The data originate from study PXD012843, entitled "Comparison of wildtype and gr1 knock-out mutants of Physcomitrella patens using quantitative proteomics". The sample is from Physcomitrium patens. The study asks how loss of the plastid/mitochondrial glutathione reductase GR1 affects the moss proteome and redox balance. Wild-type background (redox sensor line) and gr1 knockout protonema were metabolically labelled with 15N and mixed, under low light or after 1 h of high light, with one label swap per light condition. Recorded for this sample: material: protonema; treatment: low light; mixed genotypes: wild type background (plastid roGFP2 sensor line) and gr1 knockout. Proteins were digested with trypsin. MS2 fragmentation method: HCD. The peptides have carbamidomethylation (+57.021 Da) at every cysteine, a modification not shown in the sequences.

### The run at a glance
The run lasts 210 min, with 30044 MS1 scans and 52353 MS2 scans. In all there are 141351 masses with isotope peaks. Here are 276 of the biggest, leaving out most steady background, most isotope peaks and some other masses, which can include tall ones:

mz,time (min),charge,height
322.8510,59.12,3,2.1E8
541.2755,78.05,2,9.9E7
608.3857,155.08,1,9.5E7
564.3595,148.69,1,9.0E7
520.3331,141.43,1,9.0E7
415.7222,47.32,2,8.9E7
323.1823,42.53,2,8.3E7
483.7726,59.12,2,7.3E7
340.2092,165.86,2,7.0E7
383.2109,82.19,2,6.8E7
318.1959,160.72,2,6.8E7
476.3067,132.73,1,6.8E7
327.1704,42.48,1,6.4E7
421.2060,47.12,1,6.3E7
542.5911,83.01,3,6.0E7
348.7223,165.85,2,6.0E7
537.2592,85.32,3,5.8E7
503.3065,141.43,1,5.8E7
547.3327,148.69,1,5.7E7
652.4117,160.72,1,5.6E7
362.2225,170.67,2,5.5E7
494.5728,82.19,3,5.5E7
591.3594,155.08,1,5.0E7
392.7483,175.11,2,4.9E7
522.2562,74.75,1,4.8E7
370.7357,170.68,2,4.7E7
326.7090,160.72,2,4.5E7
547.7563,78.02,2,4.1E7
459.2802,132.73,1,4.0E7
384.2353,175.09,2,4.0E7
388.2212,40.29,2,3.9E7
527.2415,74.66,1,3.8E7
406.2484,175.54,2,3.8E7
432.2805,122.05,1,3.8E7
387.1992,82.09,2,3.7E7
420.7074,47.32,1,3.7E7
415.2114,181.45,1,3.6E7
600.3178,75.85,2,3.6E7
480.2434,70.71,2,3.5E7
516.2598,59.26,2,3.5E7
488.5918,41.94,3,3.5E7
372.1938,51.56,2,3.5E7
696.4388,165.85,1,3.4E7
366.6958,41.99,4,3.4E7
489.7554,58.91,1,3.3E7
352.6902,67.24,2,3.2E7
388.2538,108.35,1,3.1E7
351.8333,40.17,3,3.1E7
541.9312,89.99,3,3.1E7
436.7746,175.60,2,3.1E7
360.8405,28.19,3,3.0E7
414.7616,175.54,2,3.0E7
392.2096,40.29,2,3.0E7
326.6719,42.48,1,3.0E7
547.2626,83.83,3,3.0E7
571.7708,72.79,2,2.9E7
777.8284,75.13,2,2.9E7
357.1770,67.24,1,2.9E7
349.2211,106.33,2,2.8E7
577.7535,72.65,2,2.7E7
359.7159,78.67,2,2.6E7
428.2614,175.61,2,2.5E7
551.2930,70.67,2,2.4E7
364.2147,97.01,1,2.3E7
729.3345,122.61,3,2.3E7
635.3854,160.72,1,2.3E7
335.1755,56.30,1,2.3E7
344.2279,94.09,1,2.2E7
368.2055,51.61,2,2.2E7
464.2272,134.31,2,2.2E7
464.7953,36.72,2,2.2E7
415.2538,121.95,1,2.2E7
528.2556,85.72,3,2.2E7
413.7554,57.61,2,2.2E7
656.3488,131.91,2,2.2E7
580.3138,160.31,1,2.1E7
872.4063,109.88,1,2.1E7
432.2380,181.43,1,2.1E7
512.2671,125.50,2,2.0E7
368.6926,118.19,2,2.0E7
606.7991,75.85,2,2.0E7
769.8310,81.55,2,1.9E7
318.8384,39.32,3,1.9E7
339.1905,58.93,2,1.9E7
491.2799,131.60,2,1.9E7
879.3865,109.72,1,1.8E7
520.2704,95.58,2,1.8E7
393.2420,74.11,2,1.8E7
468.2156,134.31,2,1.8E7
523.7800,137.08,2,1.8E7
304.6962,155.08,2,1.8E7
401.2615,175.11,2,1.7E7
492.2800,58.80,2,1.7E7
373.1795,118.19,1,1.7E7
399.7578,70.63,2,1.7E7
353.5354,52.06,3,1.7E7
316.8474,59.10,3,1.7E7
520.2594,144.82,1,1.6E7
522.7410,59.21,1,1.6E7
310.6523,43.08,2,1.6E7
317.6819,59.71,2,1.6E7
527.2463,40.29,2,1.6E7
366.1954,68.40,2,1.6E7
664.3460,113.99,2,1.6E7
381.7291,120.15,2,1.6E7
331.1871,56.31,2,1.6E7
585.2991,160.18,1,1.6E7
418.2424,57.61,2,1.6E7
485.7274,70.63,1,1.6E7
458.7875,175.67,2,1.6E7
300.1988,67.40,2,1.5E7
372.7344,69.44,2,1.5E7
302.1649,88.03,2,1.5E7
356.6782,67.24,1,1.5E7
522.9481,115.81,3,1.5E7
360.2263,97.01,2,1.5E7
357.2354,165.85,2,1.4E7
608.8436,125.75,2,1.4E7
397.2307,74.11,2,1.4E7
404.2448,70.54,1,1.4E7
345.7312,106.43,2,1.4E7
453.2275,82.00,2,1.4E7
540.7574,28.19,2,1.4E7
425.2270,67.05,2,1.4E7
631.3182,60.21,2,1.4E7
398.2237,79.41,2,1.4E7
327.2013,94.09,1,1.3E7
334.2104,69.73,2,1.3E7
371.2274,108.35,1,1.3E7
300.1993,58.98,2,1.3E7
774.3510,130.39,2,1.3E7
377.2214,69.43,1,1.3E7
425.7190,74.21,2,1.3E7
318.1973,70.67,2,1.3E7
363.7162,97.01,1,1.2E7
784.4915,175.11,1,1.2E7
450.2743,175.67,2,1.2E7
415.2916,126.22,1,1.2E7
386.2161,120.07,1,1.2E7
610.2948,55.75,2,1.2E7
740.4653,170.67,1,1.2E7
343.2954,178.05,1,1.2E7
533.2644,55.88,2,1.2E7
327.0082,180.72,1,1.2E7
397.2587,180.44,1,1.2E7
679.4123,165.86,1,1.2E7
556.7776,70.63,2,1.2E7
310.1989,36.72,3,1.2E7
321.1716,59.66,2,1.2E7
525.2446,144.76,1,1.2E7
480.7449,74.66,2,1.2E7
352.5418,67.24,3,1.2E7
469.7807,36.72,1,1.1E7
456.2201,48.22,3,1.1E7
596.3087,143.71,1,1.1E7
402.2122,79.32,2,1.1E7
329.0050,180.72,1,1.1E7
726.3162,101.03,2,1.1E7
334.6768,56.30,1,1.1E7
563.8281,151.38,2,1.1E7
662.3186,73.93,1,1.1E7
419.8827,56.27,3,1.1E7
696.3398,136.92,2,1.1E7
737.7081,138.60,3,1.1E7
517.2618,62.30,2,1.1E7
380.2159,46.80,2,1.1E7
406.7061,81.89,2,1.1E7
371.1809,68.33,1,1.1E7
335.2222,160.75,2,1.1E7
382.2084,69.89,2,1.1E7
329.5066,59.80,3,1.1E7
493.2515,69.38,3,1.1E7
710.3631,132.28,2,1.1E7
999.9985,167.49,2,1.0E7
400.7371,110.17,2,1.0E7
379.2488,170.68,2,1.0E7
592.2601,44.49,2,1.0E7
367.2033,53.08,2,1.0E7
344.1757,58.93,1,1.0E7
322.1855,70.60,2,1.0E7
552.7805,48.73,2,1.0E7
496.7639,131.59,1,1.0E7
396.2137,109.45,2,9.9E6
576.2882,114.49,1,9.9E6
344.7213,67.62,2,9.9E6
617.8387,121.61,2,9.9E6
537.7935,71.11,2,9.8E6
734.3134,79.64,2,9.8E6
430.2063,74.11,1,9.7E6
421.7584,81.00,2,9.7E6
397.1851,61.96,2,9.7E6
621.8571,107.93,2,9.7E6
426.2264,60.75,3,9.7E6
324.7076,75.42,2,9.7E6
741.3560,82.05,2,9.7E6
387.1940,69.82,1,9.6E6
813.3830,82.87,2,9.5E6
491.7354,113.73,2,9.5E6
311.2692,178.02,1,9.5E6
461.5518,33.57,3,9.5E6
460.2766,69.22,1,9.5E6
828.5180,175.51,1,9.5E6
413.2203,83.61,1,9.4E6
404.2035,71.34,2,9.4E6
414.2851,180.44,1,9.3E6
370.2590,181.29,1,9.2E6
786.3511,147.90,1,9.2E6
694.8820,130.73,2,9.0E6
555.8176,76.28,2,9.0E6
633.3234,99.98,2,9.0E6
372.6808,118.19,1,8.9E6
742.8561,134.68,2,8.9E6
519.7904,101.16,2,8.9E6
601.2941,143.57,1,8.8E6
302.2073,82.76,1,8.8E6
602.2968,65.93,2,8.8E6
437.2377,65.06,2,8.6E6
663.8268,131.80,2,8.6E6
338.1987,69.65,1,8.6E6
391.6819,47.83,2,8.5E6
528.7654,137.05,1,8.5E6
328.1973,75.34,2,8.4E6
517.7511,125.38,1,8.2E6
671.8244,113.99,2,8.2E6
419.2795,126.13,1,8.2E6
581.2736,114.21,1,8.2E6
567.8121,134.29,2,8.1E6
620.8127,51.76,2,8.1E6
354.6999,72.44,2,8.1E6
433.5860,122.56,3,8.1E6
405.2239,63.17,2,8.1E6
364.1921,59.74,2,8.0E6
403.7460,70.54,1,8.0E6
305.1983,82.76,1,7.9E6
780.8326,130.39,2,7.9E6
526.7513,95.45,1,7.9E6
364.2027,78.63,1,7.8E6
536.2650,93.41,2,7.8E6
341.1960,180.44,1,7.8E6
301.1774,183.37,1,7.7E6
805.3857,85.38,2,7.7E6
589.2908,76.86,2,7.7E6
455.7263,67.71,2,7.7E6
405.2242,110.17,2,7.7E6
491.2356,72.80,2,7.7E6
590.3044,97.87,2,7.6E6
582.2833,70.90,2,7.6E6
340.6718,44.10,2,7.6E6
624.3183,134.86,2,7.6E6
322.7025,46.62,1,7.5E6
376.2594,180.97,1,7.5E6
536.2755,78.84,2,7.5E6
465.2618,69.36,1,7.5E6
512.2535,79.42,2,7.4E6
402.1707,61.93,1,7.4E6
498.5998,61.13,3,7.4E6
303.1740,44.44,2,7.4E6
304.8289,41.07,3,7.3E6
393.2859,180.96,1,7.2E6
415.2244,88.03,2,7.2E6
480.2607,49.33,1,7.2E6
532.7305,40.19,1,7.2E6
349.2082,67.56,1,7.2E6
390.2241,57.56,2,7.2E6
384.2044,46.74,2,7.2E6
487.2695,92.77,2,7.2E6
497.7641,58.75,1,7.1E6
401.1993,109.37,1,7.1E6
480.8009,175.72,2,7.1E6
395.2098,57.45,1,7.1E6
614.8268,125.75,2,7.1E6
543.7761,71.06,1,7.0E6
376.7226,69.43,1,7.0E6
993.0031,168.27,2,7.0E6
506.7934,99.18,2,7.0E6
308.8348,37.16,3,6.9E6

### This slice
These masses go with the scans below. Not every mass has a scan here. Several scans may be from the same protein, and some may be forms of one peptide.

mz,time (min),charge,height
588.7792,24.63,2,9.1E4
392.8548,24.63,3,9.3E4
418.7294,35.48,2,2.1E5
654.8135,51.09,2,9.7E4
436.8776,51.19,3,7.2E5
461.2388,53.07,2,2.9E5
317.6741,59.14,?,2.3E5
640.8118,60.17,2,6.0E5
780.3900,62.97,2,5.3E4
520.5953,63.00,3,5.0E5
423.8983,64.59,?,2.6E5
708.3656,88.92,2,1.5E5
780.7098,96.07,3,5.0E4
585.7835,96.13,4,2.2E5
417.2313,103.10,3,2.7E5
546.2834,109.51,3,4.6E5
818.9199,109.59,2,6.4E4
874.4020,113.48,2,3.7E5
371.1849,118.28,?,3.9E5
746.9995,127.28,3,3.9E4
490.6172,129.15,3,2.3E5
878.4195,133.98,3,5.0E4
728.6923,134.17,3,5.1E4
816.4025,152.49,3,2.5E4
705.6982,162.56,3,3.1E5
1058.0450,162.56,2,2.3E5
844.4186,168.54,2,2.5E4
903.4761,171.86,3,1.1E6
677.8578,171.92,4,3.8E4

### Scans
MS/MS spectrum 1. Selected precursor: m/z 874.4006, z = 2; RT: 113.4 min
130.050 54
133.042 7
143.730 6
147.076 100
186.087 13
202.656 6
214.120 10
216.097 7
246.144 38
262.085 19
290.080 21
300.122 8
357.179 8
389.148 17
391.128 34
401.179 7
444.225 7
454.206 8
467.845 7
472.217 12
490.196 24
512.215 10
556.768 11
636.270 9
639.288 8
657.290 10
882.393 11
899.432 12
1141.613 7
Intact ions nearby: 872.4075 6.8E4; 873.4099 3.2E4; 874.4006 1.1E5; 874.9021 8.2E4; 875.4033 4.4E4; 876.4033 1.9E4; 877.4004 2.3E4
Rank 1: GQNTAGQEINVTCEVQ
Confidence in the match: very strong
Source protein: ATP synthase subunit beta, chloroplastic (atpB, P80658)
Annotation:
130.050 54 y1-NH3
133.042 7 C(cam) immonium
143.730 6 ?
147.076 100 y1
186.087 13 b2
202.656 6 ?
214.120 10 int(NV)
216.097 7 int(NT)
246.144 38 y2
262.085 19 int(TC)
290.080 21 int(CE)
300.122 8 ?
357.179 8 y3-H2O
389.148 17 int(CEV)
391.128 34 int(TCE)
401.179 7 b4
444.225 7 ?
454.206 8 b5-H2O
467.845 7 ?
472.217 12 b5
490.196 24 int(VTCE)
512.215 10 b6-NH3
556.768 11 ?
636.270 9 y5
639.288 8 b7-H2O
657.290 10 b7
882.393 11 b9-NH3
899.432 12 b9
1141.613 7 ?

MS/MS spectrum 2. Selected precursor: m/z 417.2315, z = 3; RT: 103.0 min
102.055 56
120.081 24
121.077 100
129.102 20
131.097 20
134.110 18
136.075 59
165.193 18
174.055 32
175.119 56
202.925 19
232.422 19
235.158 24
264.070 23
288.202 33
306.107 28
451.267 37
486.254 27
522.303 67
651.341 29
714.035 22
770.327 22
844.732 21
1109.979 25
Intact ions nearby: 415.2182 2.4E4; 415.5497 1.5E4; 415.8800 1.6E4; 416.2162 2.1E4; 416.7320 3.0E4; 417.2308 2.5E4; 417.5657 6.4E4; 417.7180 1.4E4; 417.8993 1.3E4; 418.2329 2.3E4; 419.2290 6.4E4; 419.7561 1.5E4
Rank 1: KVEEIEAYLR
Confidence in the match: very strong
Source protein: aconitate hydratase (LOC112292402, A0A2K1JEJ8)
Annotation:
102.055 56 E immonium
120.081 24 ?
121.077 100 ?
129.102 20 ?
131.097 20 ?
134.110 18 ?
136.075 59 Y immonium
165.193 18 ?
174.055 32 ?
175.119 56 y1
202.925 19 ?
232.422 19 ?
235.158 24 ?
264.070 23 ?
288.202 33 y2
306.107 28 ?
451.267 37 y3
486.254 27 b4
522.303 67 y4
651.341 29 y5
714.035 22 ?
770.327 22 ?
844.732 21 ?
1109.979 25 ?

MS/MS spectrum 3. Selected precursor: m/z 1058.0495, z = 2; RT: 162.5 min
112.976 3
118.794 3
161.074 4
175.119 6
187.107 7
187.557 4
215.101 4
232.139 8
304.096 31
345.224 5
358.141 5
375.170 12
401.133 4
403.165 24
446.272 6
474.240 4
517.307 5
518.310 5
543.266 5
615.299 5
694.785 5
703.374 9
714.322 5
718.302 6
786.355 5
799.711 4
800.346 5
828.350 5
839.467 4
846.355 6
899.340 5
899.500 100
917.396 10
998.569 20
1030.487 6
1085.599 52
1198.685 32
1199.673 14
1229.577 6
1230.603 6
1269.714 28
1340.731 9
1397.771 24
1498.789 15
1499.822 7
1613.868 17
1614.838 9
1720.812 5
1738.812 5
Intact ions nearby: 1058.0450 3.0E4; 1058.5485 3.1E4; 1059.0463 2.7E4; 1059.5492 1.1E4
Rank 1: GMDVVDTGAALSVPVGEATLGR
Confidence in the match: strong
Source protein: ATP synthase subunit beta, chloroplastic (atpB, P80658)
Annotation:
112.976 3 ?
118.794 3 ?
161.074 4 a2
175.119 6 y1
187.107 7 int(SV)
187.557 4 ?
215.101 4 int(DV)
232.139 8 y2
304.096 31 b3
345.224 5 y3
358.141 5 ?
375.170 12 a4
401.133 4 ?
403.165 24 b4
446.272 6 y4
474.240 4 ?
517.307 5 y5
518.310 5 ?
543.266 5 ?
615.299 5 ?
694.785 5 ?
703.374 9 y7
714.322 5 ?
718.302 6 b7
786.355 5 ?
799.711 4 ?
800.346 5 ?
828.350 5 b9-H2O
839.467 4 ?
846.355 6 b9
899.340 5 ?
899.500 100 y9
917.396 10 b10
998.569 20 y10
1030.487 6 b11
1085.599 52 y11
1198.685 32 y12
1199.673 14 ?
1229.577 6 ?
1230.603 6 ?
1269.714 28 y13
1340.731 9 y14
1397.771 24 y15
1498.789 15 ?
1499.822 7 ?
1613.868 17 y17
1614.838 9 ?
1720.812 5 ?
1738.812 5 ?

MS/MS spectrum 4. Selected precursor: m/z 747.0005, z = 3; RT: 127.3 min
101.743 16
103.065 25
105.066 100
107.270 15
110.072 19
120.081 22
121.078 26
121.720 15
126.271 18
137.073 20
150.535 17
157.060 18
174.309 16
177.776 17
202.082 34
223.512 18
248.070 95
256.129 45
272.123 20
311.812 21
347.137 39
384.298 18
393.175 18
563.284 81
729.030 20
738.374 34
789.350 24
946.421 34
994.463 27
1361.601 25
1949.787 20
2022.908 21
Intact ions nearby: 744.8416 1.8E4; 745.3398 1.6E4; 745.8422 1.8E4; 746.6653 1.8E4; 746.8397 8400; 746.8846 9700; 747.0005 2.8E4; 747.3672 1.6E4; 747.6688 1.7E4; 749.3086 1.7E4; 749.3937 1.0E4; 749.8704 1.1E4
Rank 1: SCVSNLSEFDDVQGHPGFDK via the M+1 peak
Confidence in the match: strong
Source protein: 2-oxoglutarate dehydrogenase, mitochondrial (LOC112275989, A0A2K1IIE6)
Annotation:
101.743 16 ?
103.065 25 ?
105.066 100 ?
107.270 15 ?
110.072 19 H immonium
120.081 22 F immonium
121.078 26 ?
121.720 15 ?
126.271 18 ?
137.073 20 ?
150.535 17 ?
157.060 18 ?
174.309 16 ?
177.776 17 ?
202.082 34 ?
223.512 18 ?
248.070 95 b2
256.129 45 ?
272.123 20 ?
311.812 21 ?
347.137 39 b3
384.298 18 ?
393.175 18 ?
563.284 81 y5
729.030 20 ?
738.374 34 ?
789.350 24 y14^2+
946.421 34 y17^2+
994.463 27 ?
1361.601 25 y12
1949.787 20 ?
2022.908 21 ?

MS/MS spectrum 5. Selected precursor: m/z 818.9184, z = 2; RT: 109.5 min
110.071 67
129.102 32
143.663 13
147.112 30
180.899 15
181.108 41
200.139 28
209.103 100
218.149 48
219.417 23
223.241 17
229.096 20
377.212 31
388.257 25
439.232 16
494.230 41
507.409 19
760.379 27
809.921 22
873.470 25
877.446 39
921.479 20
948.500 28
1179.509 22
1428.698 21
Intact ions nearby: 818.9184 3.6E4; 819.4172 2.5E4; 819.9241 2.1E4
Rank 1: HAGDLGNVIAGEDGIAK
Confidence in the match: very strong
Source protein: Superoxide dismutase [Cu-Zn] (LOC112276758, A9RN26)
Annotation:
110.071 67 H immonium
129.102 32 y1-H2O
143.663 13 ?
147.112 30 y1
180.899 15 ?
181.108 41 a2
200.139 28 y2-H2O
209.103 100 b2
218.149 48 y2
219.417 23 ?
223.241 17 ?
229.096 20 ?
377.212 31 ?
388.257 25 y4
439.232 16 b9^2+
494.230 41 b5
507.409 19 ?
760.379 27 y8
809.921 22 prec-H2O^2+
873.470 25 y9
877.446 39 b9
921.479 20 ?
948.500 28 b10
1179.509 22 ?
1428.698 21 ?

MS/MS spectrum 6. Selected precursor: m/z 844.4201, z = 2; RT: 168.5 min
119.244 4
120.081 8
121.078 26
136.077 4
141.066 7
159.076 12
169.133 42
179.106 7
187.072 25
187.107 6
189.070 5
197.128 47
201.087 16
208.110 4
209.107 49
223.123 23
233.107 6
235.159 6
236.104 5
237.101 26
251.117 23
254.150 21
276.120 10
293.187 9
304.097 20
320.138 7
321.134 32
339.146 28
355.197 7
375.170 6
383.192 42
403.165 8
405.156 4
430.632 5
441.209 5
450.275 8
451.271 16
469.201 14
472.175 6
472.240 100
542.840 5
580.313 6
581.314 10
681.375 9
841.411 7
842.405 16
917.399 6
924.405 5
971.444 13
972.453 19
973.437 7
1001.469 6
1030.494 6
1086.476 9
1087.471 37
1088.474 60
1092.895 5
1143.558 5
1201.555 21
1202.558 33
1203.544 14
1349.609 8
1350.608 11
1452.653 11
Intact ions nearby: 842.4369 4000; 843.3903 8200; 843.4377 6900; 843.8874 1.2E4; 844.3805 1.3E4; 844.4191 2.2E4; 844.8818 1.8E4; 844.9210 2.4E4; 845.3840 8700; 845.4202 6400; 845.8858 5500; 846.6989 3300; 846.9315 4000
Against scan 3, the neutral mass is about 427.26 Da lighter. Shared peaks include scan 3's b3, b4, b10 and b11. Moved by the same mass: scan 3's y7 to 276.120 (y3 here), y9 to 472.240 (y5 here).
Rank 1: GMDVVDTGAALSVPVGEA
Confidence in the match: moderate
Source protein: ATP synthase subunit beta, chloroplastic (atpB, P80658), if the peptide is right
Annotation:
119.244 4 ?
120.081 8 ?
121.078 26 ?
136.077 4 ?
141.066 7 ?
159.076 12 ?
169.133 42 ?
179.106 7 ?
187.072 25 ?
187.107 6 ?
189.070 5 b2
197.128 47 ?
201.087 16 y2-H2O
208.110 4 ?
209.107 49 ?
223.123 23 ?
233.107 6 ?
235.159 6 ?
236.104 5 ?
237.101 26 ?
251.117 23 ?
254.150 21 ?
276.120 10 y3
293.187 9 ?
304.097 20 b3
320.138 7 ?
321.134 32 ?
339.146 28 ?
355.197 7 ?
375.170 6 a4
383.192 42 ?
403.165 8 b4
405.156 4 ?
430.632 5 ?
441.209 5 ?
450.275 8 ?
451.271 16 ?
469.201 14 ?
472.175 6 ?
472.240 100 y5
542.840 5 ?
580.313 6 ?
581.314 10 ?
681.375 9 ?
841.411 7 ?
842.405 16 ?
917.399 6 b10
924.405 5 ?
971.444 13 ?
972.453 19 ?
973.437 7 ?
1001.469 6 ?
1030.494 6 b11
1086.476 9 ?
1087.471 37 ?
1088.474 60 ?
1092.895 5 ?
1143.558 5 ?
1201.555 21 ?
1202.558 33 ?
1203.544 14 ?
1349.609 8 ?
1350.608 11 ?
1452.653 11 ?

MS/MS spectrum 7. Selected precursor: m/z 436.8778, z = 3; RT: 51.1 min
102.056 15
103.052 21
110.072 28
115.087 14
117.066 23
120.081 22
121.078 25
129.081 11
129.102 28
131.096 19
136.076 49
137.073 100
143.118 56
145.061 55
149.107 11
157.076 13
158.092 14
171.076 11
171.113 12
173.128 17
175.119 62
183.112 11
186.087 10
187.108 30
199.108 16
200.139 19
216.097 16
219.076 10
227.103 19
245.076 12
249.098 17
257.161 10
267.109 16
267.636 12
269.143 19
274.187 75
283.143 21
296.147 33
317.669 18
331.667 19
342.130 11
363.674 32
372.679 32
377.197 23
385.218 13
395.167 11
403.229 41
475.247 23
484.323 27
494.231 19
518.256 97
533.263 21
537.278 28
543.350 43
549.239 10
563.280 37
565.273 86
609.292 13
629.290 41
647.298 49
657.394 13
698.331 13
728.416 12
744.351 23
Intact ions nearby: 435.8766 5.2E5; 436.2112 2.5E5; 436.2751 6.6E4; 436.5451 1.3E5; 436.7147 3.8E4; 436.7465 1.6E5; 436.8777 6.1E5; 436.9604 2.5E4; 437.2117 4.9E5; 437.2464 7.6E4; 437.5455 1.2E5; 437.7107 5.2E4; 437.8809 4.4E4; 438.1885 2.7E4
Rank 1: GLEHGAPEDEVR
Confidence in the match: very strong
Source protein: Superoxide dismutase [Cu-Zn] (LOC112276758, A9RN26)
Annotation:
102.056 15 E immonium
103.052 21 ?
110.072 28 H immonium
115.087 14 ?
117.066 23 ?
120.081 22 ?
121.078 25 ?
129.081 11 ?
129.102 28 ?
131.096 19 ?
136.076 49 ?
137.073 100 ?
143.118 56 a2
145.061 55 ?
149.107 11 ?
157.076 13 ?
158.092 14 y1-NH3
171.076 11 ?
171.113 12 b2
173.128 17 ?
175.119 62 y1
183.112 11 ?
186.087 10 ?
187.108 30 ?
199.108 16 int(PE-CO)
200.139 19 ?
216.097 16 ?
219.076 10 ?
227.103 19 int(PE)
245.076 12 int(ED)
249.098 17 int(EH-H2O)
257.161 10 y2-NH3
267.109 16 int(EH)
267.636 12 ?
269.143 19 ?
274.187 75 y2
283.143 21 b6^2+
296.147 33 ?
317.669 18 ?
331.667 19 b7^2+
342.130 11 int(PED)
363.674 32 y6-H2O^2+
372.679 32 y6^2+
377.197 23 ?
385.218 13 y3-H2O
395.167 11 int(EHGA)
403.229 41 y3
475.247 23 ?
484.323 27 ?
494.231 19 b5
518.256 97 y4
533.263 21 ?
537.278 28 a6
543.350 43 ?
549.239 10 ?
563.280 37 ?
565.273 86 b6
609.292 13 ?
629.290 41 y5-H2O
647.298 49 y5
657.394 13 ?
698.331 13 ?
728.416 12 ?
744.351 23 y6

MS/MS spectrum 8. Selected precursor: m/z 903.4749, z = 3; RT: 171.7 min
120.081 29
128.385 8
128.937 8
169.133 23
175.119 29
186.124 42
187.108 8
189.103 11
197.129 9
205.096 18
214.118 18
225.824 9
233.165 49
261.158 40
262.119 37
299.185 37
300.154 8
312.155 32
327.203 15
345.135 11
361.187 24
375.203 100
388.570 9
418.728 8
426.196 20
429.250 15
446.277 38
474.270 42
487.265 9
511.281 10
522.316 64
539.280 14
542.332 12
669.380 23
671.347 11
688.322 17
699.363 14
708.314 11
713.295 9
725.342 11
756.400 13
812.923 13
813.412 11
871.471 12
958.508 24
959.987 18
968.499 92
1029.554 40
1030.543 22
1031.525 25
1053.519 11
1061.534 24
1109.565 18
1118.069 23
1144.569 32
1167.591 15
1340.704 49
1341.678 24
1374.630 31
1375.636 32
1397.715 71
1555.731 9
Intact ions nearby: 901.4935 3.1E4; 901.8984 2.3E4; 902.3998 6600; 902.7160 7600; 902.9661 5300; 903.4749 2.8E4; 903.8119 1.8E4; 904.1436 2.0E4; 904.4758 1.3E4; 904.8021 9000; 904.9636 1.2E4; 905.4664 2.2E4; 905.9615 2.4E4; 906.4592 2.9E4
Rank 1: IFNVLGEPVDNLGPVDASTTFPIHR
Confidence in the match: very strong
Source protein: ATP synthase subunit beta, chloroplastic (atpB, P80658)
Annotation:
120.081 29 F immonium
128.385 8 ?
128.937 8 ?
169.133 23 int(PV-CO)
175.119 29 y1
186.124 42 int(NV-CO)
187.108 8 ?
189.103 11 ?
197.129 9 int(PV)
205.096 18 ?
214.118 18 int(NV)
225.824 9 ?
233.165 49 a2
261.158 40 b2
262.119 37 int(FN)
299.185 37 ?
300.154 8 int(LGE)
312.155 32 int(PVD)
327.203 15 int(NVL)
345.135 11 ?
361.187 24 int(FNV)
375.203 100 b3
388.570 9 ?
418.728 8 ?
426.196 20 int(PVDN)
429.250 15 ?
446.277 38 a4
474.270 42 b4
487.265 9 ?
511.281 10 ?
522.316 64 y4
539.280 14 int(PVDNL)
542.332 12 ?
669.380 23 y5
671.347 11 ?
688.322 17 ?
699.363 14 y13^2+
708.314 11 ?
713.295 9 ?
725.342 11 ?
756.400 13 b7-NH3
812.923 13 y15^2+
813.412 11 ?
871.471 12 y7
958.508 24 y8
959.987 18 y18-NH3^2+
968.499 92 y18^2+
1029.554 40 y9
1030.543 22 ?
1031.525 25 ?
1053.519 11 ?
1061.534 24 y20^2+
1109.565 18 y21-NH3^2+
1118.069 23 y21^2+
1144.569 32 y10
1167.591 15 y22^2+
1340.704 49 y12
1341.678 24 ?
1374.630 31 ?
1375.636 32 ?
1397.715 71 y13
1555.731 9 ?

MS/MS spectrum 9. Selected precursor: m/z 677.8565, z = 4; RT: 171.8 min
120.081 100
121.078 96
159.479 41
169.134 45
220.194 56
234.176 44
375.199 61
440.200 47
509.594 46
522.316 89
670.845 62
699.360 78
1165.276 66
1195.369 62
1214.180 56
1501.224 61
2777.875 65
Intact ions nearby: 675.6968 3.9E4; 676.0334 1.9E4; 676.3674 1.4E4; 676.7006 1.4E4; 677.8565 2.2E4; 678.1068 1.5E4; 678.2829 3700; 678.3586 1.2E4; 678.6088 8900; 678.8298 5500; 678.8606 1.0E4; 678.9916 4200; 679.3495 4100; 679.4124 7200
Same neutral mass as scan 8, at another charge and at about the same time. Recurring here: scan 8's b3, y4 and y13^2+.
Rank 1: IFNVLGEPVDNLGPVDASTTFPIHR
Confidence in the match: weak
Source protein: ATP synthase subunit beta, chloroplastic (atpB, P80658), if the peptide is right
Annotation:
120.081 100 F immonium
121.078 96 ?
159.479 41 ?
169.134 45 ?
220.194 56 ?
234.176 44 ?
375.199 61 b3
440.200 47 ?
509.594 46 ?
522.316 89 y4
670.845 62 y12^2+
699.360 78 y13^2+
1165.276 66 ?
1195.369 62 ?
1214.180 56 ?
1501.224 61 ?
2777.875 65 ?

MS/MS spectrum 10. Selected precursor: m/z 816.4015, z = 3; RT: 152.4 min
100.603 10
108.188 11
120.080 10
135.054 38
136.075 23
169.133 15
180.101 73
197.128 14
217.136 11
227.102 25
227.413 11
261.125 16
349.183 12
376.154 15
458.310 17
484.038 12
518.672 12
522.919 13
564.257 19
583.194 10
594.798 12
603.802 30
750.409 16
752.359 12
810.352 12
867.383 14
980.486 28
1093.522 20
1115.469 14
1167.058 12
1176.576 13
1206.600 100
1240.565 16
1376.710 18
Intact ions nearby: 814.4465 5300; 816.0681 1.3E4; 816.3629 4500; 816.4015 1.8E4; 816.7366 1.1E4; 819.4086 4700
Rank 1: LM(+15.99)DIDSEHLGIPETEYEAIVR via the M+1 peak
Confidence in the match: strong
Source protein: DNA sliding clamp PCNA (LOC112290025, A9S3Y9)
Annotation:
100.603 10 ?
108.188 11 ?
120.080 10 ?
135.054 38 ?
136.075 23 Y immonium
169.133 15 ?
180.101 73 ?
197.128 14 b2-CH4SO
217.136 11 ?
227.102 25 int(PE)
227.413 11 ?
261.125 16 b2
349.183 12 ?
376.154 15 b3
458.310 17 y4
484.038 12 ?
518.672 12 ?
522.919 13 ?
564.257 19 b10^2+
583.194 10 ?
594.798 12 y10-H2O^2+
603.802 30 y10^2+
750.409 16 y6
752.359 12 ?
810.352 12 ?
867.383 14 ?
980.486 28 y8
1093.522 20 y19^2+
1115.469 14 ?
1167.058 12 y20^2+
1176.576 13 ?
1206.600 100 y10
1240.565 16 b11
1376.710 18 y12

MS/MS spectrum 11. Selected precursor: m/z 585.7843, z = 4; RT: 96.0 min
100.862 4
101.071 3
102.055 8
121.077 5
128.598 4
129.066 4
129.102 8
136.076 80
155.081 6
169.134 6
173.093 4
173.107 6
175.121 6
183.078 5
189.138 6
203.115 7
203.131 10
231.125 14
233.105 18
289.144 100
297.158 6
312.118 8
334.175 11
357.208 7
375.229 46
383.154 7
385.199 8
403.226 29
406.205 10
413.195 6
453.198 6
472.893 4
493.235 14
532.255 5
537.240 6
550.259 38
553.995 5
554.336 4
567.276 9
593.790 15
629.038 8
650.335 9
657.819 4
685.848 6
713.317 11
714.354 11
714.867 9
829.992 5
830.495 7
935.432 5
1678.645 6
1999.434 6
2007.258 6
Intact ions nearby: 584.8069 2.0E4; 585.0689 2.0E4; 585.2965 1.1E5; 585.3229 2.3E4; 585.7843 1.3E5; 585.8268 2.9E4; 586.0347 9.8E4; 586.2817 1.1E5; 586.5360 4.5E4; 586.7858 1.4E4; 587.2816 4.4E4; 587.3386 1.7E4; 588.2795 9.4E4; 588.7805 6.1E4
Rank 1: YKEEGHDTIILAGAEYGSGSSR
Confidence in the match: strong
Source protein: aconitate hydratase (LOC112292402, A0A2K1JEJ8)
Annotation:
100.862 4 ?
101.071 3 ?
102.055 8 E immonium
121.077 5 ?
128.598 4 ?
129.066 4 ?
129.102 8 ?
136.076 80 Y immonium
155.081 6 ?
169.134 6 ?
173.093 4 ?
173.107 6 ?
175.121 6 y1
183.078 5 ?
189.138 6 ?
203.115 7 ?
203.131 10 ?
231.125 14 ?
233.105 18 ?
289.144 100 ?
297.158 6 ?
312.118 8 ?
334.175 11 ?
357.208 7 ?
375.229 46 ?
383.154 7 ?
385.199 8 ?
403.226 29 ?
406.205 10 y4
413.195 6 ?
453.198 6 ?
472.893 4 ?
493.235 14 y5
532.255 5 y6-H2O
537.240 6 b9^2+
550.259 38 b4
553.995 5 ?
554.336 4 ?
567.276 9 ?
593.790 15 b10^2+
629.038 8 ?
650.335 9 b11^2+
657.819 4 ?
685.848 6 b12^2+
713.317 11 y7
714.354 11 b13^2+
714.867 9 ?
829.992 5 ?
830.495 7 ?
935.432 5 ?
1678.645 6 ?
1999.434 6 ?
2007.258 6 ?

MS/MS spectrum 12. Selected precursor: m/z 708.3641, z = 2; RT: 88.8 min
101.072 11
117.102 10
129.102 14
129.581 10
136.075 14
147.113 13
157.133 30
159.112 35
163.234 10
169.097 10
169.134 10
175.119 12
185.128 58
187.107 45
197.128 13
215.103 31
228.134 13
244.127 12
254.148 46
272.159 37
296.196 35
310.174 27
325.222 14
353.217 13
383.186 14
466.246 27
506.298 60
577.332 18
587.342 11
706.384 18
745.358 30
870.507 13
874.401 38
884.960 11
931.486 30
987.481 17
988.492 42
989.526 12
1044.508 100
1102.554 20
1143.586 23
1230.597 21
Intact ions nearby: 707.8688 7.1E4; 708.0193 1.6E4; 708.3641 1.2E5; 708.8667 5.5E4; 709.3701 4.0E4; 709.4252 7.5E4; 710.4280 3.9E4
Rank 1: VDVNGPQEAPVYK
Confidence in the match: very strong
Source protein: Glutathione peroxidase (LOC112280871, A0A7I4DL31)
Annotation:
101.072 11 Q immonium
117.102 10 ?
129.102 14 y1-H2O
129.581 10 ?
136.075 14 Y immonium
147.113 13 y1
157.133 30 ?
159.112 35 ?
163.234 10 ?
169.097 10 ?
169.134 10 ?
175.119 12 ?
185.128 58 ?
187.107 45 a2
197.128 13 ?
215.103 31 b2
228.134 13 ?
244.127 12 ?
254.148 46 ?
272.159 37 ?
296.196 35 ?
310.174 27 y2
325.222 14 ?
353.217 13 ?
383.186 14 ?
466.246 27 y8^2+
506.298 60 y4
577.332 18 y5
587.342 11 ?
706.384 18 y6
745.358 30 ?
870.507 13 ?
874.401 38 ?
884.960 11 ?
931.486 30 y8
987.481 17 ?
988.492 42 y9
989.526 12 ?
1044.508 100 ?
1102.554 20 y10
1143.586 23 ?
1230.597 21 ?
Probably mixed in: LASVGLENNEVNR (2+), giving 175.119 y1, 185.128 b2, 272.159 b3, 745.358 y6, 874.401 y7, 987.481 y8, 1044.508 y9

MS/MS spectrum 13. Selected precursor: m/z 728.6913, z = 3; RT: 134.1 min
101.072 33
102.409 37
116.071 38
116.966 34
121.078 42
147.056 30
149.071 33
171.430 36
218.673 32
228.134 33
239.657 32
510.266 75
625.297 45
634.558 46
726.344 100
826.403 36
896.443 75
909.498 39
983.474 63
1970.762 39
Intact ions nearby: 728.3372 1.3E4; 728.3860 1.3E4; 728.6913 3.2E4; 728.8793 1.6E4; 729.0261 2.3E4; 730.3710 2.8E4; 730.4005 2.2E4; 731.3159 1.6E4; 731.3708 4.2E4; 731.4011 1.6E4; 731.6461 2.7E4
Rank 1: KLEEWASAQSASGITDFTSR
Confidence in the match: strong
Source protein: Uncharacterized protein (PHYPA_026167, A0A2K1IRZ5)
Annotation:
101.072 33 Q immonium
102.409 37 ?
116.071 38 ?
116.966 34 ?
121.078 42 ?
147.056 30 ?
149.071 33 ?
171.430 36 ?
218.673 32 ?
228.134 33 ?
239.657 32 ?
510.266 75 y4
625.297 45 y5
634.558 46 ?
726.344 100 y6
826.403 36 b7-H2O
896.443 75 y8
909.498 39 ?
983.474 63 y9
1970.762 39 ?

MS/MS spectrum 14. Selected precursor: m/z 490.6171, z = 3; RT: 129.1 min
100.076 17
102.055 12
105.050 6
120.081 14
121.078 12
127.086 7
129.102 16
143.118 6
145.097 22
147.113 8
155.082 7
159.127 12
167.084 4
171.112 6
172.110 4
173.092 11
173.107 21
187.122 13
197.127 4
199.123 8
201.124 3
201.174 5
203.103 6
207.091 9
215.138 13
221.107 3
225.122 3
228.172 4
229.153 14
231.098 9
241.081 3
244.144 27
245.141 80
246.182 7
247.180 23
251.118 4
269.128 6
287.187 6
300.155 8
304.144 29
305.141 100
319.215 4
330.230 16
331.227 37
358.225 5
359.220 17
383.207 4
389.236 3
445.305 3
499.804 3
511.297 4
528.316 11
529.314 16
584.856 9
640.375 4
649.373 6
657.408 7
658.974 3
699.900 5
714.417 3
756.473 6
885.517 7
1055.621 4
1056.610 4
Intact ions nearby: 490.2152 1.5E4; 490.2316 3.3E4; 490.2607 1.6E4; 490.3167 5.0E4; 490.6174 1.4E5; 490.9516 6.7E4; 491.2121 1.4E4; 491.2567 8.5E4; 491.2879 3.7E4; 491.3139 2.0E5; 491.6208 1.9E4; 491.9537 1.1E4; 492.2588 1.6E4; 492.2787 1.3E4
Rank 1: ATELGLEVKPWVK
Confidence in the match: very strong
Source protein: aconitate hydratase (LOC112292402, A0A2K1JEJ8)
Annotation:
100.076 17 ?
102.055 12 E immonium
105.050 6 ?
120.081 14 ?
121.078 12 ?
127.086 7 ?
129.102 16 y1-H2O
143.118 6 ?
145.097 22 a2
147.113 8 y1
155.082 7 b2-H2O
159.127 12 ?
167.084 4 ?
171.112 6 ?
172.110 4 ?
173.092 11 b2
173.107 21 ?
187.122 13 ?
197.127 4 ?
199.123 8 ?
201.124 3 ?
201.174 5 ?
203.103 6 ?
207.091 9 ?
215.138 13 ?
221.107 3 ?
225.122 3 ?
228.172 4 y2-H2O
229.153 14 y2-NH3
231.098 9 ?
241.081 3 ?
244.144 27 ?
245.141 80 ?
246.182 7 y2
247.180 23 ?
251.118 4 ?
269.128 6 ?
287.187 6 ?
300.155 8 ?
304.144 29 ?
305.141 100 ?
319.215 4 ?
330.230 16 ?
331.227 37 ?
358.225 5 ?
359.220 17 ?
383.207 4 ?
389.236 3 ?
445.305 3 ?
499.804 3 y8^2+
511.297 4 ?
528.316 11 y9^2+
529.314 16 y4
584.856 9 y10^2+
640.375 4 y5-NH3
649.373 6 y11^2+
657.408 7 y5
658.974 3 ?
699.900 5 y12^2+
714.417 3 ?
756.473 6 y6
885.517 7 y7
1055.621 4 y9
1056.610 4 ?

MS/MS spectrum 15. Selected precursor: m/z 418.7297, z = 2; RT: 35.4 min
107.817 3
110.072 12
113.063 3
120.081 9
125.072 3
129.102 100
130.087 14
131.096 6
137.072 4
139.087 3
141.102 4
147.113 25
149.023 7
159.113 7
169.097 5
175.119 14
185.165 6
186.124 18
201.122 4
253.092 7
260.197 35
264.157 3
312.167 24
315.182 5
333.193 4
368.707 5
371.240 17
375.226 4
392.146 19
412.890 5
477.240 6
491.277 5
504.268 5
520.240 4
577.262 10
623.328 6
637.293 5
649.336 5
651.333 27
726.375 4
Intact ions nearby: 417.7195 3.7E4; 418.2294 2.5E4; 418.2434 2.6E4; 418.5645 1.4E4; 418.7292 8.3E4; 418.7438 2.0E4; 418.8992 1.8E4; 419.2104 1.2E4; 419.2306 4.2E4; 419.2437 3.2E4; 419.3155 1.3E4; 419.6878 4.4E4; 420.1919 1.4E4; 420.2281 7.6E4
Rank 1: GKFEDIK
Confidence in the match: very strong
Source protein: 2-oxoglutarate dehydrogenase, mitochondrial (LOC112275989, A0A2K1IIE6)
Annotation:
107.817 3 ?
110.072 12 ?
113.063 3 ?
120.081 9 F immonium
125.072 3 ?
129.102 100 y1-H2O
130.087 14 y1-NH3
131.096 6 ?
137.072 4 ?
139.087 3 ?
141.102 4 ?
147.113 25 y1
149.023 7 ?
159.113 7 ?
169.097 5 b2-NH3
175.119 14 ?
185.165 6 ?
186.124 18 b2
201.122 4 ?
253.092 7 ?
260.197 35 y2
264.157 3 ?
312.167 24 ?
315.182 5 b3-H2O
333.193 4 b3
368.707 5 ?
371.240 17 ?
375.226 4 y3
392.146 19 int(FED)
412.890 5 ?
477.240 6 ?
491.277 5 ?
504.268 5 y4
520.240 4 int(KFED)
577.262 10 b5
623.328 6 ?
637.293 5 ?
649.336 5 ?
651.333 27 y5
726.375 4 ?

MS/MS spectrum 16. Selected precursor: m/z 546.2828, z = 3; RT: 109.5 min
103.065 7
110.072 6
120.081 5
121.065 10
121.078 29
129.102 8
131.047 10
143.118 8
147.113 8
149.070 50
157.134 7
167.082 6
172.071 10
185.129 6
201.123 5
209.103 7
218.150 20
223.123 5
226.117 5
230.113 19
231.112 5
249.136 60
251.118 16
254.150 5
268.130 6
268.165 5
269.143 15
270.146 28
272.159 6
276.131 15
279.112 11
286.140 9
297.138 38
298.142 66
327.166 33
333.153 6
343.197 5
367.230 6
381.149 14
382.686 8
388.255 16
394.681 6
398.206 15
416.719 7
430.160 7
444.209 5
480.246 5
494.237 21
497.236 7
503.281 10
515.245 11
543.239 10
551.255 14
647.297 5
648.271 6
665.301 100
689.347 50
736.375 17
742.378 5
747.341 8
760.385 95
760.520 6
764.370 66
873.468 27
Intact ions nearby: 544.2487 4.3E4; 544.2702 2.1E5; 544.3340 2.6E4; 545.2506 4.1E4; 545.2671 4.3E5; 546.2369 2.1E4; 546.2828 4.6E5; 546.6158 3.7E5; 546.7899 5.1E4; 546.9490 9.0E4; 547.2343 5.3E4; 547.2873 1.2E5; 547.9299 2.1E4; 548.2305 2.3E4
Same neutral mass as scan 5, at another charge and at about the same time. The peaks in common include that scan's b2, b5, y1, y2, y4, y8 and y9.
Rank 1: HAGDLGNVIAGEDGIAK
Confidence in the match: very strong
Source protein: Superoxide dismutase [Cu-Zn] (LOC112276758, A9RN26)
Annotation:
103.065 7 ?
110.072 6 H immonium
120.081 5 ?
121.065 10 ?
121.078 29 ?
129.102 8 y1-H2O
131.047 10 ?
143.118 8 ?
147.113 8 y1
149.070 50 ?
157.134 7 int(IA-CO)
167.082 6 ?
172.071 10 int(GN)
185.129 6 int(IA)
201.123 5 y2-NH3
209.103 7 b2
218.150 20 y2
223.123 5 ?
226.117 5 ?
230.113 19 ?
231.112 5 ?
249.136 60 ?
251.118 16 ?
254.150 5 ?
268.130 6 ?
268.165 5 ?
269.143 15 ?
270.146 28 ?
272.159 6 ?
276.131 15 b6^2+
279.112 11 ?
286.140 9 int(GDL)
297.138 38 ?
298.142 66 ?
327.166 33 ?
333.153 6 b7^2+
343.197 5 ?
367.230 6 ?
381.149 14 b4
382.686 8 b8^2+
388.255 16 y4
394.681 6 ?
398.206 15 ?
416.719 7 ?
430.160 7 ?
444.209 5 ?
480.246 5 ?
494.237 21 b5
497.236 7 ?
503.281 10 y5
515.245 11 ?
543.239 10 ?
551.255 14 b6
647.297 5 b7-H2O
648.271 6 b7-NH3
665.301 100 b7
689.347 50 y7
736.375 17 a8
742.378 5 y8-H2O
747.341 8 b8-NH3
760.385 95 y8
760.520 6 ?
764.370 66 b8
873.468 27 y9

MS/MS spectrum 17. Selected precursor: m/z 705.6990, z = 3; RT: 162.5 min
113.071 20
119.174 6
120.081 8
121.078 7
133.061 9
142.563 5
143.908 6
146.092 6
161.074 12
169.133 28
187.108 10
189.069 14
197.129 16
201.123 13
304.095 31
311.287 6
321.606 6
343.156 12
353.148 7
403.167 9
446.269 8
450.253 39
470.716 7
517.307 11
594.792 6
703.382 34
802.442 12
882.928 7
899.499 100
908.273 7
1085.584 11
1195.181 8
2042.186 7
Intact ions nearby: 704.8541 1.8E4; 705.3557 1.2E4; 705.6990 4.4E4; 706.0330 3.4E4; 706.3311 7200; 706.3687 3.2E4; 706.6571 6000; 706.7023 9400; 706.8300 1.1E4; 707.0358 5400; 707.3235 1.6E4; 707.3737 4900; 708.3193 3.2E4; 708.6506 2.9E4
Same neutral mass as scan 3, at another charge and at about the same time. Recurring here: that scan's b3, b4, y4, y5, y7, y9 and y11.
Rank 1: GMDVVDTGAALSVPVGEATLGR
Confidence in the match: strong
Source protein: ATP synthase subunit beta, chloroplastic (atpB, P80658)
Annotation:
113.071 20 ?
119.174 6 ?
120.081 8 ?
121.078 7 ?
133.061 9 ?
142.563 5 ?
143.908 6 ?
146.092 6 ?
161.074 12 a2
169.133 28 int(VP-CO)
187.108 10 int(SV)
189.069 14 b2
197.129 16 int(VP)
201.123 13 int(LS)
304.095 31 b3
311.287 6 ?
321.606 6 ?
343.156 12 ?
353.148 7 ?
403.167 9 b4
446.269 8 y4
450.253 39 y9^2+
470.716 7 ?
517.307 11 y5
594.792 6 ?
703.382 34 y7
802.442 12 y8
882.928 7 ?
899.499 100 y9
908.273 7 ?
1085.584 11 y11
1195.181 8 ?
2042.186 7 ?

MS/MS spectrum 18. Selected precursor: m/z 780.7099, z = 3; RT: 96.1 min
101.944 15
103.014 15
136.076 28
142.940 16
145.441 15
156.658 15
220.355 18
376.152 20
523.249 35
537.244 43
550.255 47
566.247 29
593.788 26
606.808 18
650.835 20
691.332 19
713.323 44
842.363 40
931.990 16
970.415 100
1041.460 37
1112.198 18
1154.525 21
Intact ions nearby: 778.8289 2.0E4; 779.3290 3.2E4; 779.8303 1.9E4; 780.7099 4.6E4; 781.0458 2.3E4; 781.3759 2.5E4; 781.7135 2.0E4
The same neutral mass as scan 11, in a different charge state and at about the same time. Shared peaks include scan 11's b4, b9^2+, b10^2+ and y7.
Rank 1: YKEEGHDTIILAGAEYGSGSSR
Confidence in the match: strong
Source protein: aconitate hydratase (LOC112292402, A0A2K1JEJ8)
Annotation:
101.944 15 ?
103.014 15 ?
136.076 28 Y immonium
142.940 16 ?
145.441 15 ?
156.658 15 ?
220.355 18 ?
376.152 20 ?
523.249 35 ?
537.244 43 b9^2+
550.255 47 b4
566.247 29 ?
593.788 26 b10^2+
606.808 18 ?
650.835 20 ?
691.332 19 ?
713.323 44 y7
842.363 40 y8
931.990 16 ?
970.415 100 y10
1041.460 37 y11
1112.198 18 ?
1154.525 21 y12

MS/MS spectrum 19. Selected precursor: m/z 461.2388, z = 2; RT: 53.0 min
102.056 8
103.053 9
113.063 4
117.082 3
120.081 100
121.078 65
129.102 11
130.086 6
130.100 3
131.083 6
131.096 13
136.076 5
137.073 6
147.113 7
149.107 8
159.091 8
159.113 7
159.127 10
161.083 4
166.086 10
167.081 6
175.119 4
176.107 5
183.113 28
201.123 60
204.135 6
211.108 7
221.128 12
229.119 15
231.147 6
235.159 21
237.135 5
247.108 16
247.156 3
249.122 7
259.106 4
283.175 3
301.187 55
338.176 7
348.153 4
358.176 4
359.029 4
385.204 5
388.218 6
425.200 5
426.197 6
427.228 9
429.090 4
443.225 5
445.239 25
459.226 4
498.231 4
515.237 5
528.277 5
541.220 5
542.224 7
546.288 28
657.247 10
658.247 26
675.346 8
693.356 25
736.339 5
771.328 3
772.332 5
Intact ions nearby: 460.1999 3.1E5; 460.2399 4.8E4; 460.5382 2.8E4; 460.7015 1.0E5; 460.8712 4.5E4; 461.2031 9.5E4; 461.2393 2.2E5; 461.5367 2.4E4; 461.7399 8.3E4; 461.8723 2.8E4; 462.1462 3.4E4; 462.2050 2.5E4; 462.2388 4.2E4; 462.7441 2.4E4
Rank 1: EVFTGSPGK
Confidence in the match: very strong
Source protein: a variant or close relative of ATP synthase subunit beta, chloroplastic (atpB, P80658)
Annotation:
102.056 8 a1
103.053 9 ?
113.063 4 ?
117.082 3 ?
120.081 100 F immonium
121.078 65 ?
129.102 11 y1-H2O
130.086 6 y1-NH3
130.100 3 ?
131.083 6 ?
131.096 13 ?
136.076 5 ?
137.073 6 ?
147.113 7 y1
149.107 8 ?
159.091 8 ?
159.113 7 ?
159.127 10 ?
161.083 4 ?
166.086 10 ?
167.081 6 ?
175.119 4 ?
176.107 5 ?
183.113 28 ?
201.123 60 a2
204.135 6 y2
211.108 7 b2-H2O
221.128 12 int(FT-CO)
229.119 15 b2
231.147 6 ?
235.159 21 ?
237.135 5 ?
247.108 16 ?
247.156 3 ?
249.122 7 int(FT)
259.106 4 ?
283.175 3 y3-H2O
301.187 55 y3
338.176 7 y7-H2O^2+
348.153 4 ?
358.176 4 b3-H2O
359.029 4 ?
385.204 5 ?
388.218 6 y4
425.200 5 ?
426.197 6 ?
427.228 9 y5-H2O
429.090 4 ?
443.225 5 ?
445.239 25 y5
459.226 4 b4-H2O
498.231 4 ?
515.237 5 ?
528.277 5 y6-H2O
541.220 5 ?
542.224 7 ?
546.288 28 y6
657.247 10 ?
658.247 26 ?
675.346 8 y7-H2O
693.356 25 y7
736.339 5 ?
771.328 3 ?
772.332 5 ?

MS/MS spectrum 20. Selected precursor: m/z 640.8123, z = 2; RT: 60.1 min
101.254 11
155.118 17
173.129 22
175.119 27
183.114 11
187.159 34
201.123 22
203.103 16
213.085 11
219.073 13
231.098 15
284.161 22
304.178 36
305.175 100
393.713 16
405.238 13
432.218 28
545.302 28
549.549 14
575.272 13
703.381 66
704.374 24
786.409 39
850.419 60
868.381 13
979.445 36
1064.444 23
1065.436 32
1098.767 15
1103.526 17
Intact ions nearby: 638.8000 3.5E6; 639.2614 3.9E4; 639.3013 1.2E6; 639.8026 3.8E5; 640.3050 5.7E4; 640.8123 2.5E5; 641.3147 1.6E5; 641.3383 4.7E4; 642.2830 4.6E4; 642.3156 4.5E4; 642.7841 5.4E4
Rank 1: LSTEM(+15.99)GTLQER
Confidence in the match: very strong
Source protein: ATP synthase subunit beta, chloroplastic (atpB, P80658)
Annotation:
101.254 11 ?
155.118 17 ?
173.129 22 a2
175.119 27 y1
183.114 11 b2-H2O
187.159 34 ?
201.123 22 b2
203.103 16 int(TE-CO)
213.085 11 int(TE-H2O)
219.073 13 ?
231.098 15 int(TE)
284.161 22 b3-H2O
304.178 36 ?
305.175 100 ?
393.713 16 ?
405.238 13 ?
432.218 28 y3
545.302 28 y4
549.549 14 ?
575.272 13 y10-H2O^2+
703.381 66 y6
704.374 24 ?
786.409 39 y7-CH4SO
850.419 60 y7
868.381 13 ?
979.445 36 y8
1064.444 23 ?
1065.436 32 ?
1098.767 15 ?
1103.526 17 y10-CH4SO

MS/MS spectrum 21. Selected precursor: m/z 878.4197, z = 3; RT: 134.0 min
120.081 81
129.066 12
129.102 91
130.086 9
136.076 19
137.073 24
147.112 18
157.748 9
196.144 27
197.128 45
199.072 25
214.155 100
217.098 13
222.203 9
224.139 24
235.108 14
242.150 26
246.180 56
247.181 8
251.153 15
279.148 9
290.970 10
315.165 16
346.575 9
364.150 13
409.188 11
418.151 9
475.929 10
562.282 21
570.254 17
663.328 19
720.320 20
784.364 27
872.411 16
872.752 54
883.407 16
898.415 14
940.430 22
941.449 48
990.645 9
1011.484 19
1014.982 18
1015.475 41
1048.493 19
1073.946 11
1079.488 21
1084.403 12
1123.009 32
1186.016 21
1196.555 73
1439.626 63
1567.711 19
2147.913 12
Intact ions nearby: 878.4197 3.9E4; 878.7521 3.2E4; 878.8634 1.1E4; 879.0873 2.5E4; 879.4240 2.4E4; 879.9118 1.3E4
Rank 1: QIFSEFSGGIKPSEDAGGYTGSGDVK
Confidence in the match: very strong
Source protein: 2-oxoglutarate dehydrogenase, mitochondrial (LOC112275989, A0A2K1IIE6)
Annotation:
120.081 81 F immonium
129.066 12 int(AG)
129.102 91 y1-H2O
130.086 9 y1-NH3
136.076 19 Y immonium
137.073 24 ?
147.112 18 y1
157.748 9 ?
196.144 27 ?
197.128 45 ?
199.072 25 ?
214.155 100 a2
217.098 13 int(FS-H2O)
222.203 9 ?
224.139 24 b2-H2O
235.108 14 int(FS)
242.150 26 b2
246.180 56 y2
247.181 8 ?
251.153 15 ?
279.148 9 ?
290.970 10 ?
315.165 16 int(SGGI)
346.575 9 ?
364.150 13 int(FSE)
409.188 11 ?
418.151 9 ?
475.929 10 ?
562.282 21 y6
570.254 17 ?
663.328 19 y7
720.320 20 y15^2+
784.364 27 y16^2+
872.411 16 prec-H2O^3+
872.752 54 prec-NH3^3+
883.407 16 y9
898.415 14 ?
940.430 22 y10
941.449 48 y20^2+
990.645 9 ?
1011.484 19 y11
1014.982 18 y21^2+
1015.475 41 y21^2+ M+1
1048.493 19 b10-H2O
1073.946 11 ?
1079.488 21 y22^2+
1084.403 12 ?
1123.009 32 y23^2+
1186.016 21 b24-NH3^2+
1196.555 73 y24^2+
1439.626 63 y15
1567.711 19 y16
2147.913 12 ?

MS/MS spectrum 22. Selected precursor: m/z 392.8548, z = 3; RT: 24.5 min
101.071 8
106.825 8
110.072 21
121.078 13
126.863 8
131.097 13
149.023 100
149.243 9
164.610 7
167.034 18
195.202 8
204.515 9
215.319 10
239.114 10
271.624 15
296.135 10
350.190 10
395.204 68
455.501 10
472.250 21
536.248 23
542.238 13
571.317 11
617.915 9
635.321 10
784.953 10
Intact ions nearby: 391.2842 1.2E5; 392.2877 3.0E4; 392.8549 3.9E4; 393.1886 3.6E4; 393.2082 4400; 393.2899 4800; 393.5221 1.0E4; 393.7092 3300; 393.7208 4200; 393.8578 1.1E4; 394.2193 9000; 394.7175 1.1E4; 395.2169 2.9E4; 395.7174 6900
Rank 1: HTGVM(+15.99)VGM(+15.99)GQK
Confidence in the match: very strong
Source protein: Actin 5 (Act5, A9TZ58)
Annotation:
101.071 8 Q immonium
106.825 8 ?
110.072 21 H immonium
121.078 13 ?
126.863 8 ?
131.097 13 ?
149.023 100 ?
149.243 9 ?
164.610 7 ?
167.034 18 ?
195.202 8 ?
204.515 9 ?
215.319 10 ?
239.114 10 b2
271.624 15 b5^2+
296.135 10 b3
350.190 10 ?
395.204 68 b4
455.501 10 ?
472.250 21 y5-CH4SO
536.248 23 y5
542.238 13 b5
571.317 11 y6-CH4SO
617.915 9 ?
635.321 10 y6
784.953 10 ?

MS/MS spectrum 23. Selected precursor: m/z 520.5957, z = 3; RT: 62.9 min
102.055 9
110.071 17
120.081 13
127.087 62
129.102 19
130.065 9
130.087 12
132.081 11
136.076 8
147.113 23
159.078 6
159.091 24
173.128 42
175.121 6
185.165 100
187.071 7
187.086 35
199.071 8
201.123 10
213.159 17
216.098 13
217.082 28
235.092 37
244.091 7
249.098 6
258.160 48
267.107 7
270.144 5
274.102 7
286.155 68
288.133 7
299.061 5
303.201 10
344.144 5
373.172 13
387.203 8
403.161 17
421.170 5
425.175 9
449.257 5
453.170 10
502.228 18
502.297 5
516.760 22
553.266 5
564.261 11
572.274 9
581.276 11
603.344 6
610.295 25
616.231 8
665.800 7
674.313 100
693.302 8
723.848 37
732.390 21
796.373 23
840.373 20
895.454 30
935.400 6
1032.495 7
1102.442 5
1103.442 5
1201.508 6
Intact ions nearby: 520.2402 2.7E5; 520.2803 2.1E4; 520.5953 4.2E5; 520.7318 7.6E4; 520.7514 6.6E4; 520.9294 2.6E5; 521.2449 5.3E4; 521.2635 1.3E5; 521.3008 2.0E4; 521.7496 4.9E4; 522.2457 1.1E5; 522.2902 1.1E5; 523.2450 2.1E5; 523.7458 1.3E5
Rank 1: IVGEEHYETAQGVK
Confidence in the match: very strong
Source protein: ATP synthase subunit beta, chloroplastic (atpB, P80658)
Annotation:
102.055 9 E immonium
110.071 17 H immonium
120.081 13 ?
127.087 62 ?
129.102 19 y1-H2O
130.065 9 ?
130.087 12 y1-NH3
132.081 11 ?
136.076 8 Y immonium
147.113 23 y1
159.078 6 ?
159.091 24 ?
173.128 42 ?
175.121 6 ?
185.165 100 a2
187.071 7 ?
187.086 35 ?
199.071 8 ?
201.123 10 ?
213.159 17 b2
216.098 13 ?
217.082 28 ?
235.092 37 ?
244.091 7 ?
249.098 6 ?
258.160 48 ?
267.107 7 ?
270.144 5 ?
274.102 7 ?
286.155 68 ?
288.133 7 ?
299.061 5 ?
303.201 10 y3
344.144 5 ?
373.172 13 ?
387.203 8 ?
403.161 17 ?
421.170 5 ?
425.175 9 ?
449.257 5 ?
453.170 10 int(GEEH)
502.228 18 ?
502.297 5 y5
516.760 22 y9^2+
553.266 5 ?
564.261 11 ?
572.274 9 y10-H2O^2+
581.276 11 y10^2+
603.344 6 y6
610.295 25 ?
616.231 8 ?
665.800 7 y12-NH3^2+
674.313 100 y12^2+
693.302 8 ?
723.848 37 y13^2+
732.390 21 y7
796.373 23 ?
840.373 20 ?
895.454 30 y8
935.400 6 ?
1032.495 7 y9
1102.442 5 ?
1103.442 5 ?
1201.508 6 ?

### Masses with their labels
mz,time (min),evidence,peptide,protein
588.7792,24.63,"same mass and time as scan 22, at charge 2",HTGVM(+15.99)VGM(+15.99)GQK,Act5
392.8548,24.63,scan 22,HTGVM(+15.99)VGM(+15.99)GQK,Act5
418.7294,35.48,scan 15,GKFEDIK,"2-oxoglutarate dehydrogenase, mitochondrial (A0A2K1IIE6)"
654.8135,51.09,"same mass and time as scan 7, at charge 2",GLEHGAPEDEVR,Superoxide dismutase [Cu-Zn] (A9RN26)
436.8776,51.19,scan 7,GLEHGAPEDEVR,Superoxide dismutase [Cu-Zn] (A9RN26)
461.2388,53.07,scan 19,EVFTGSPGK,a variant or close relative of atpB
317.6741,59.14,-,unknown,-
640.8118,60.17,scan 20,LSTEM(+15.99)GTLQER,atpB
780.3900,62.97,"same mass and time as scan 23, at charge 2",IVGEEHYETAQGVK,atpB
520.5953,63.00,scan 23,IVGEEHYETAQGVK,atpB
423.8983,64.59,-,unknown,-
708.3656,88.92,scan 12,VDVNGPQEAPVYK,Glutathione peroxidase (A0A7I4DL31)
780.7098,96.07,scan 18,YKEEGHDTIILAGAEYGSGSSR,aconitate hydratase (A0A2K1JEJ8)
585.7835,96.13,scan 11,YKEEGHDTIILAGAEYGSGSSR,aconitate hydratase (A0A2K1JEJ8)
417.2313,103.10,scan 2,KVEEIEAYLR,aconitate hydratase (A0A2K1JEJ8)
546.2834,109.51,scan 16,HAGDLGNVIAGEDGIAK,Superoxide dismutase [Cu-Zn] (A9RN26)
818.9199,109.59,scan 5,HAGDLGNVIAGEDGIAK,Superoxide dismutase [Cu-Zn] (A9RN26)
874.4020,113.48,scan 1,GQNTAGQEINVTCEVQ,atpB
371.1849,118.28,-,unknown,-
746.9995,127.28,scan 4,SCVSNLSEFDDVQGHPGFDK via the M+1 peak,"2-oxoglutarate dehydrogenase, mitochondrial (A0A2K1IIE6)"
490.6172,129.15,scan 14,ATELGLEVKPWVK,aconitate hydratase (A0A2K1JEJ8)
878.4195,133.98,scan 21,QIFSEFSGGIKPSEDAGGYTGSGDVK,"2-oxoglutarate dehydrogenase, mitochondrial (A0A2K1IIE6)"
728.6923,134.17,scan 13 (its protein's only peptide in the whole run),KLEEWASAQSASGITDFTSR,Uncharacterized protein (A0A2K1IRZ5) (rests on one peptide)
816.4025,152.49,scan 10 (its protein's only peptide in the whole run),LM(+15.99)DIDSEHLGIPETEYEAIVR via the M+1 peak,DNA sliding clamp PCNA (A9S3Y9) (rests on one peptide)
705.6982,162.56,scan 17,GMDVVDTGAALSVPVGEATLGR,atpB
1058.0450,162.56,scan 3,GMDVVDTGAALSVPVGEATLGR,atpB
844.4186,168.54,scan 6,GMDVVDTGAALSVPVGEA (uncertain),"atpB, if the peptide is right"
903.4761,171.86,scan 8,IFNVLGEPVDNLGPVDASTTFPIHR,atpB
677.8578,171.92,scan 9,IFNVLGEPVDNLGPVDASTTFPIHR (uncertain),"atpB, if the peptide is right"

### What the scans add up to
- Scans 1, 3, 8, 17, 19, 20 and 23: 6 peptides of ATP synthase subunit beta, chloroplastic (atpB, P80658) or of its close relatives. Scans 6 and 9 may belong here too.
- Scans 2, 11, 14 and 18: 3 peptides of aconitate hydratase (LOC112292402, A0A2K1JEJ8). These scans cover residues 462-471, 589-601 and 893-914 of its 1026 residues.
- Scans 4, 15 and 21: 3 peptides of 2-oxoglutarate dehydrogenase, mitochondrial (LOC112275989, A0A2K1IIE6). These scans cover residues 336-361, 874-893 and 999-1005 of its 1043 residues.
- Scans 5, 7 and 16: 2 peptides of Superoxide dismutase [Cu-Zn] (LOC112276758, A9RN26). These scans cover residues 70-98 of its 157 residues.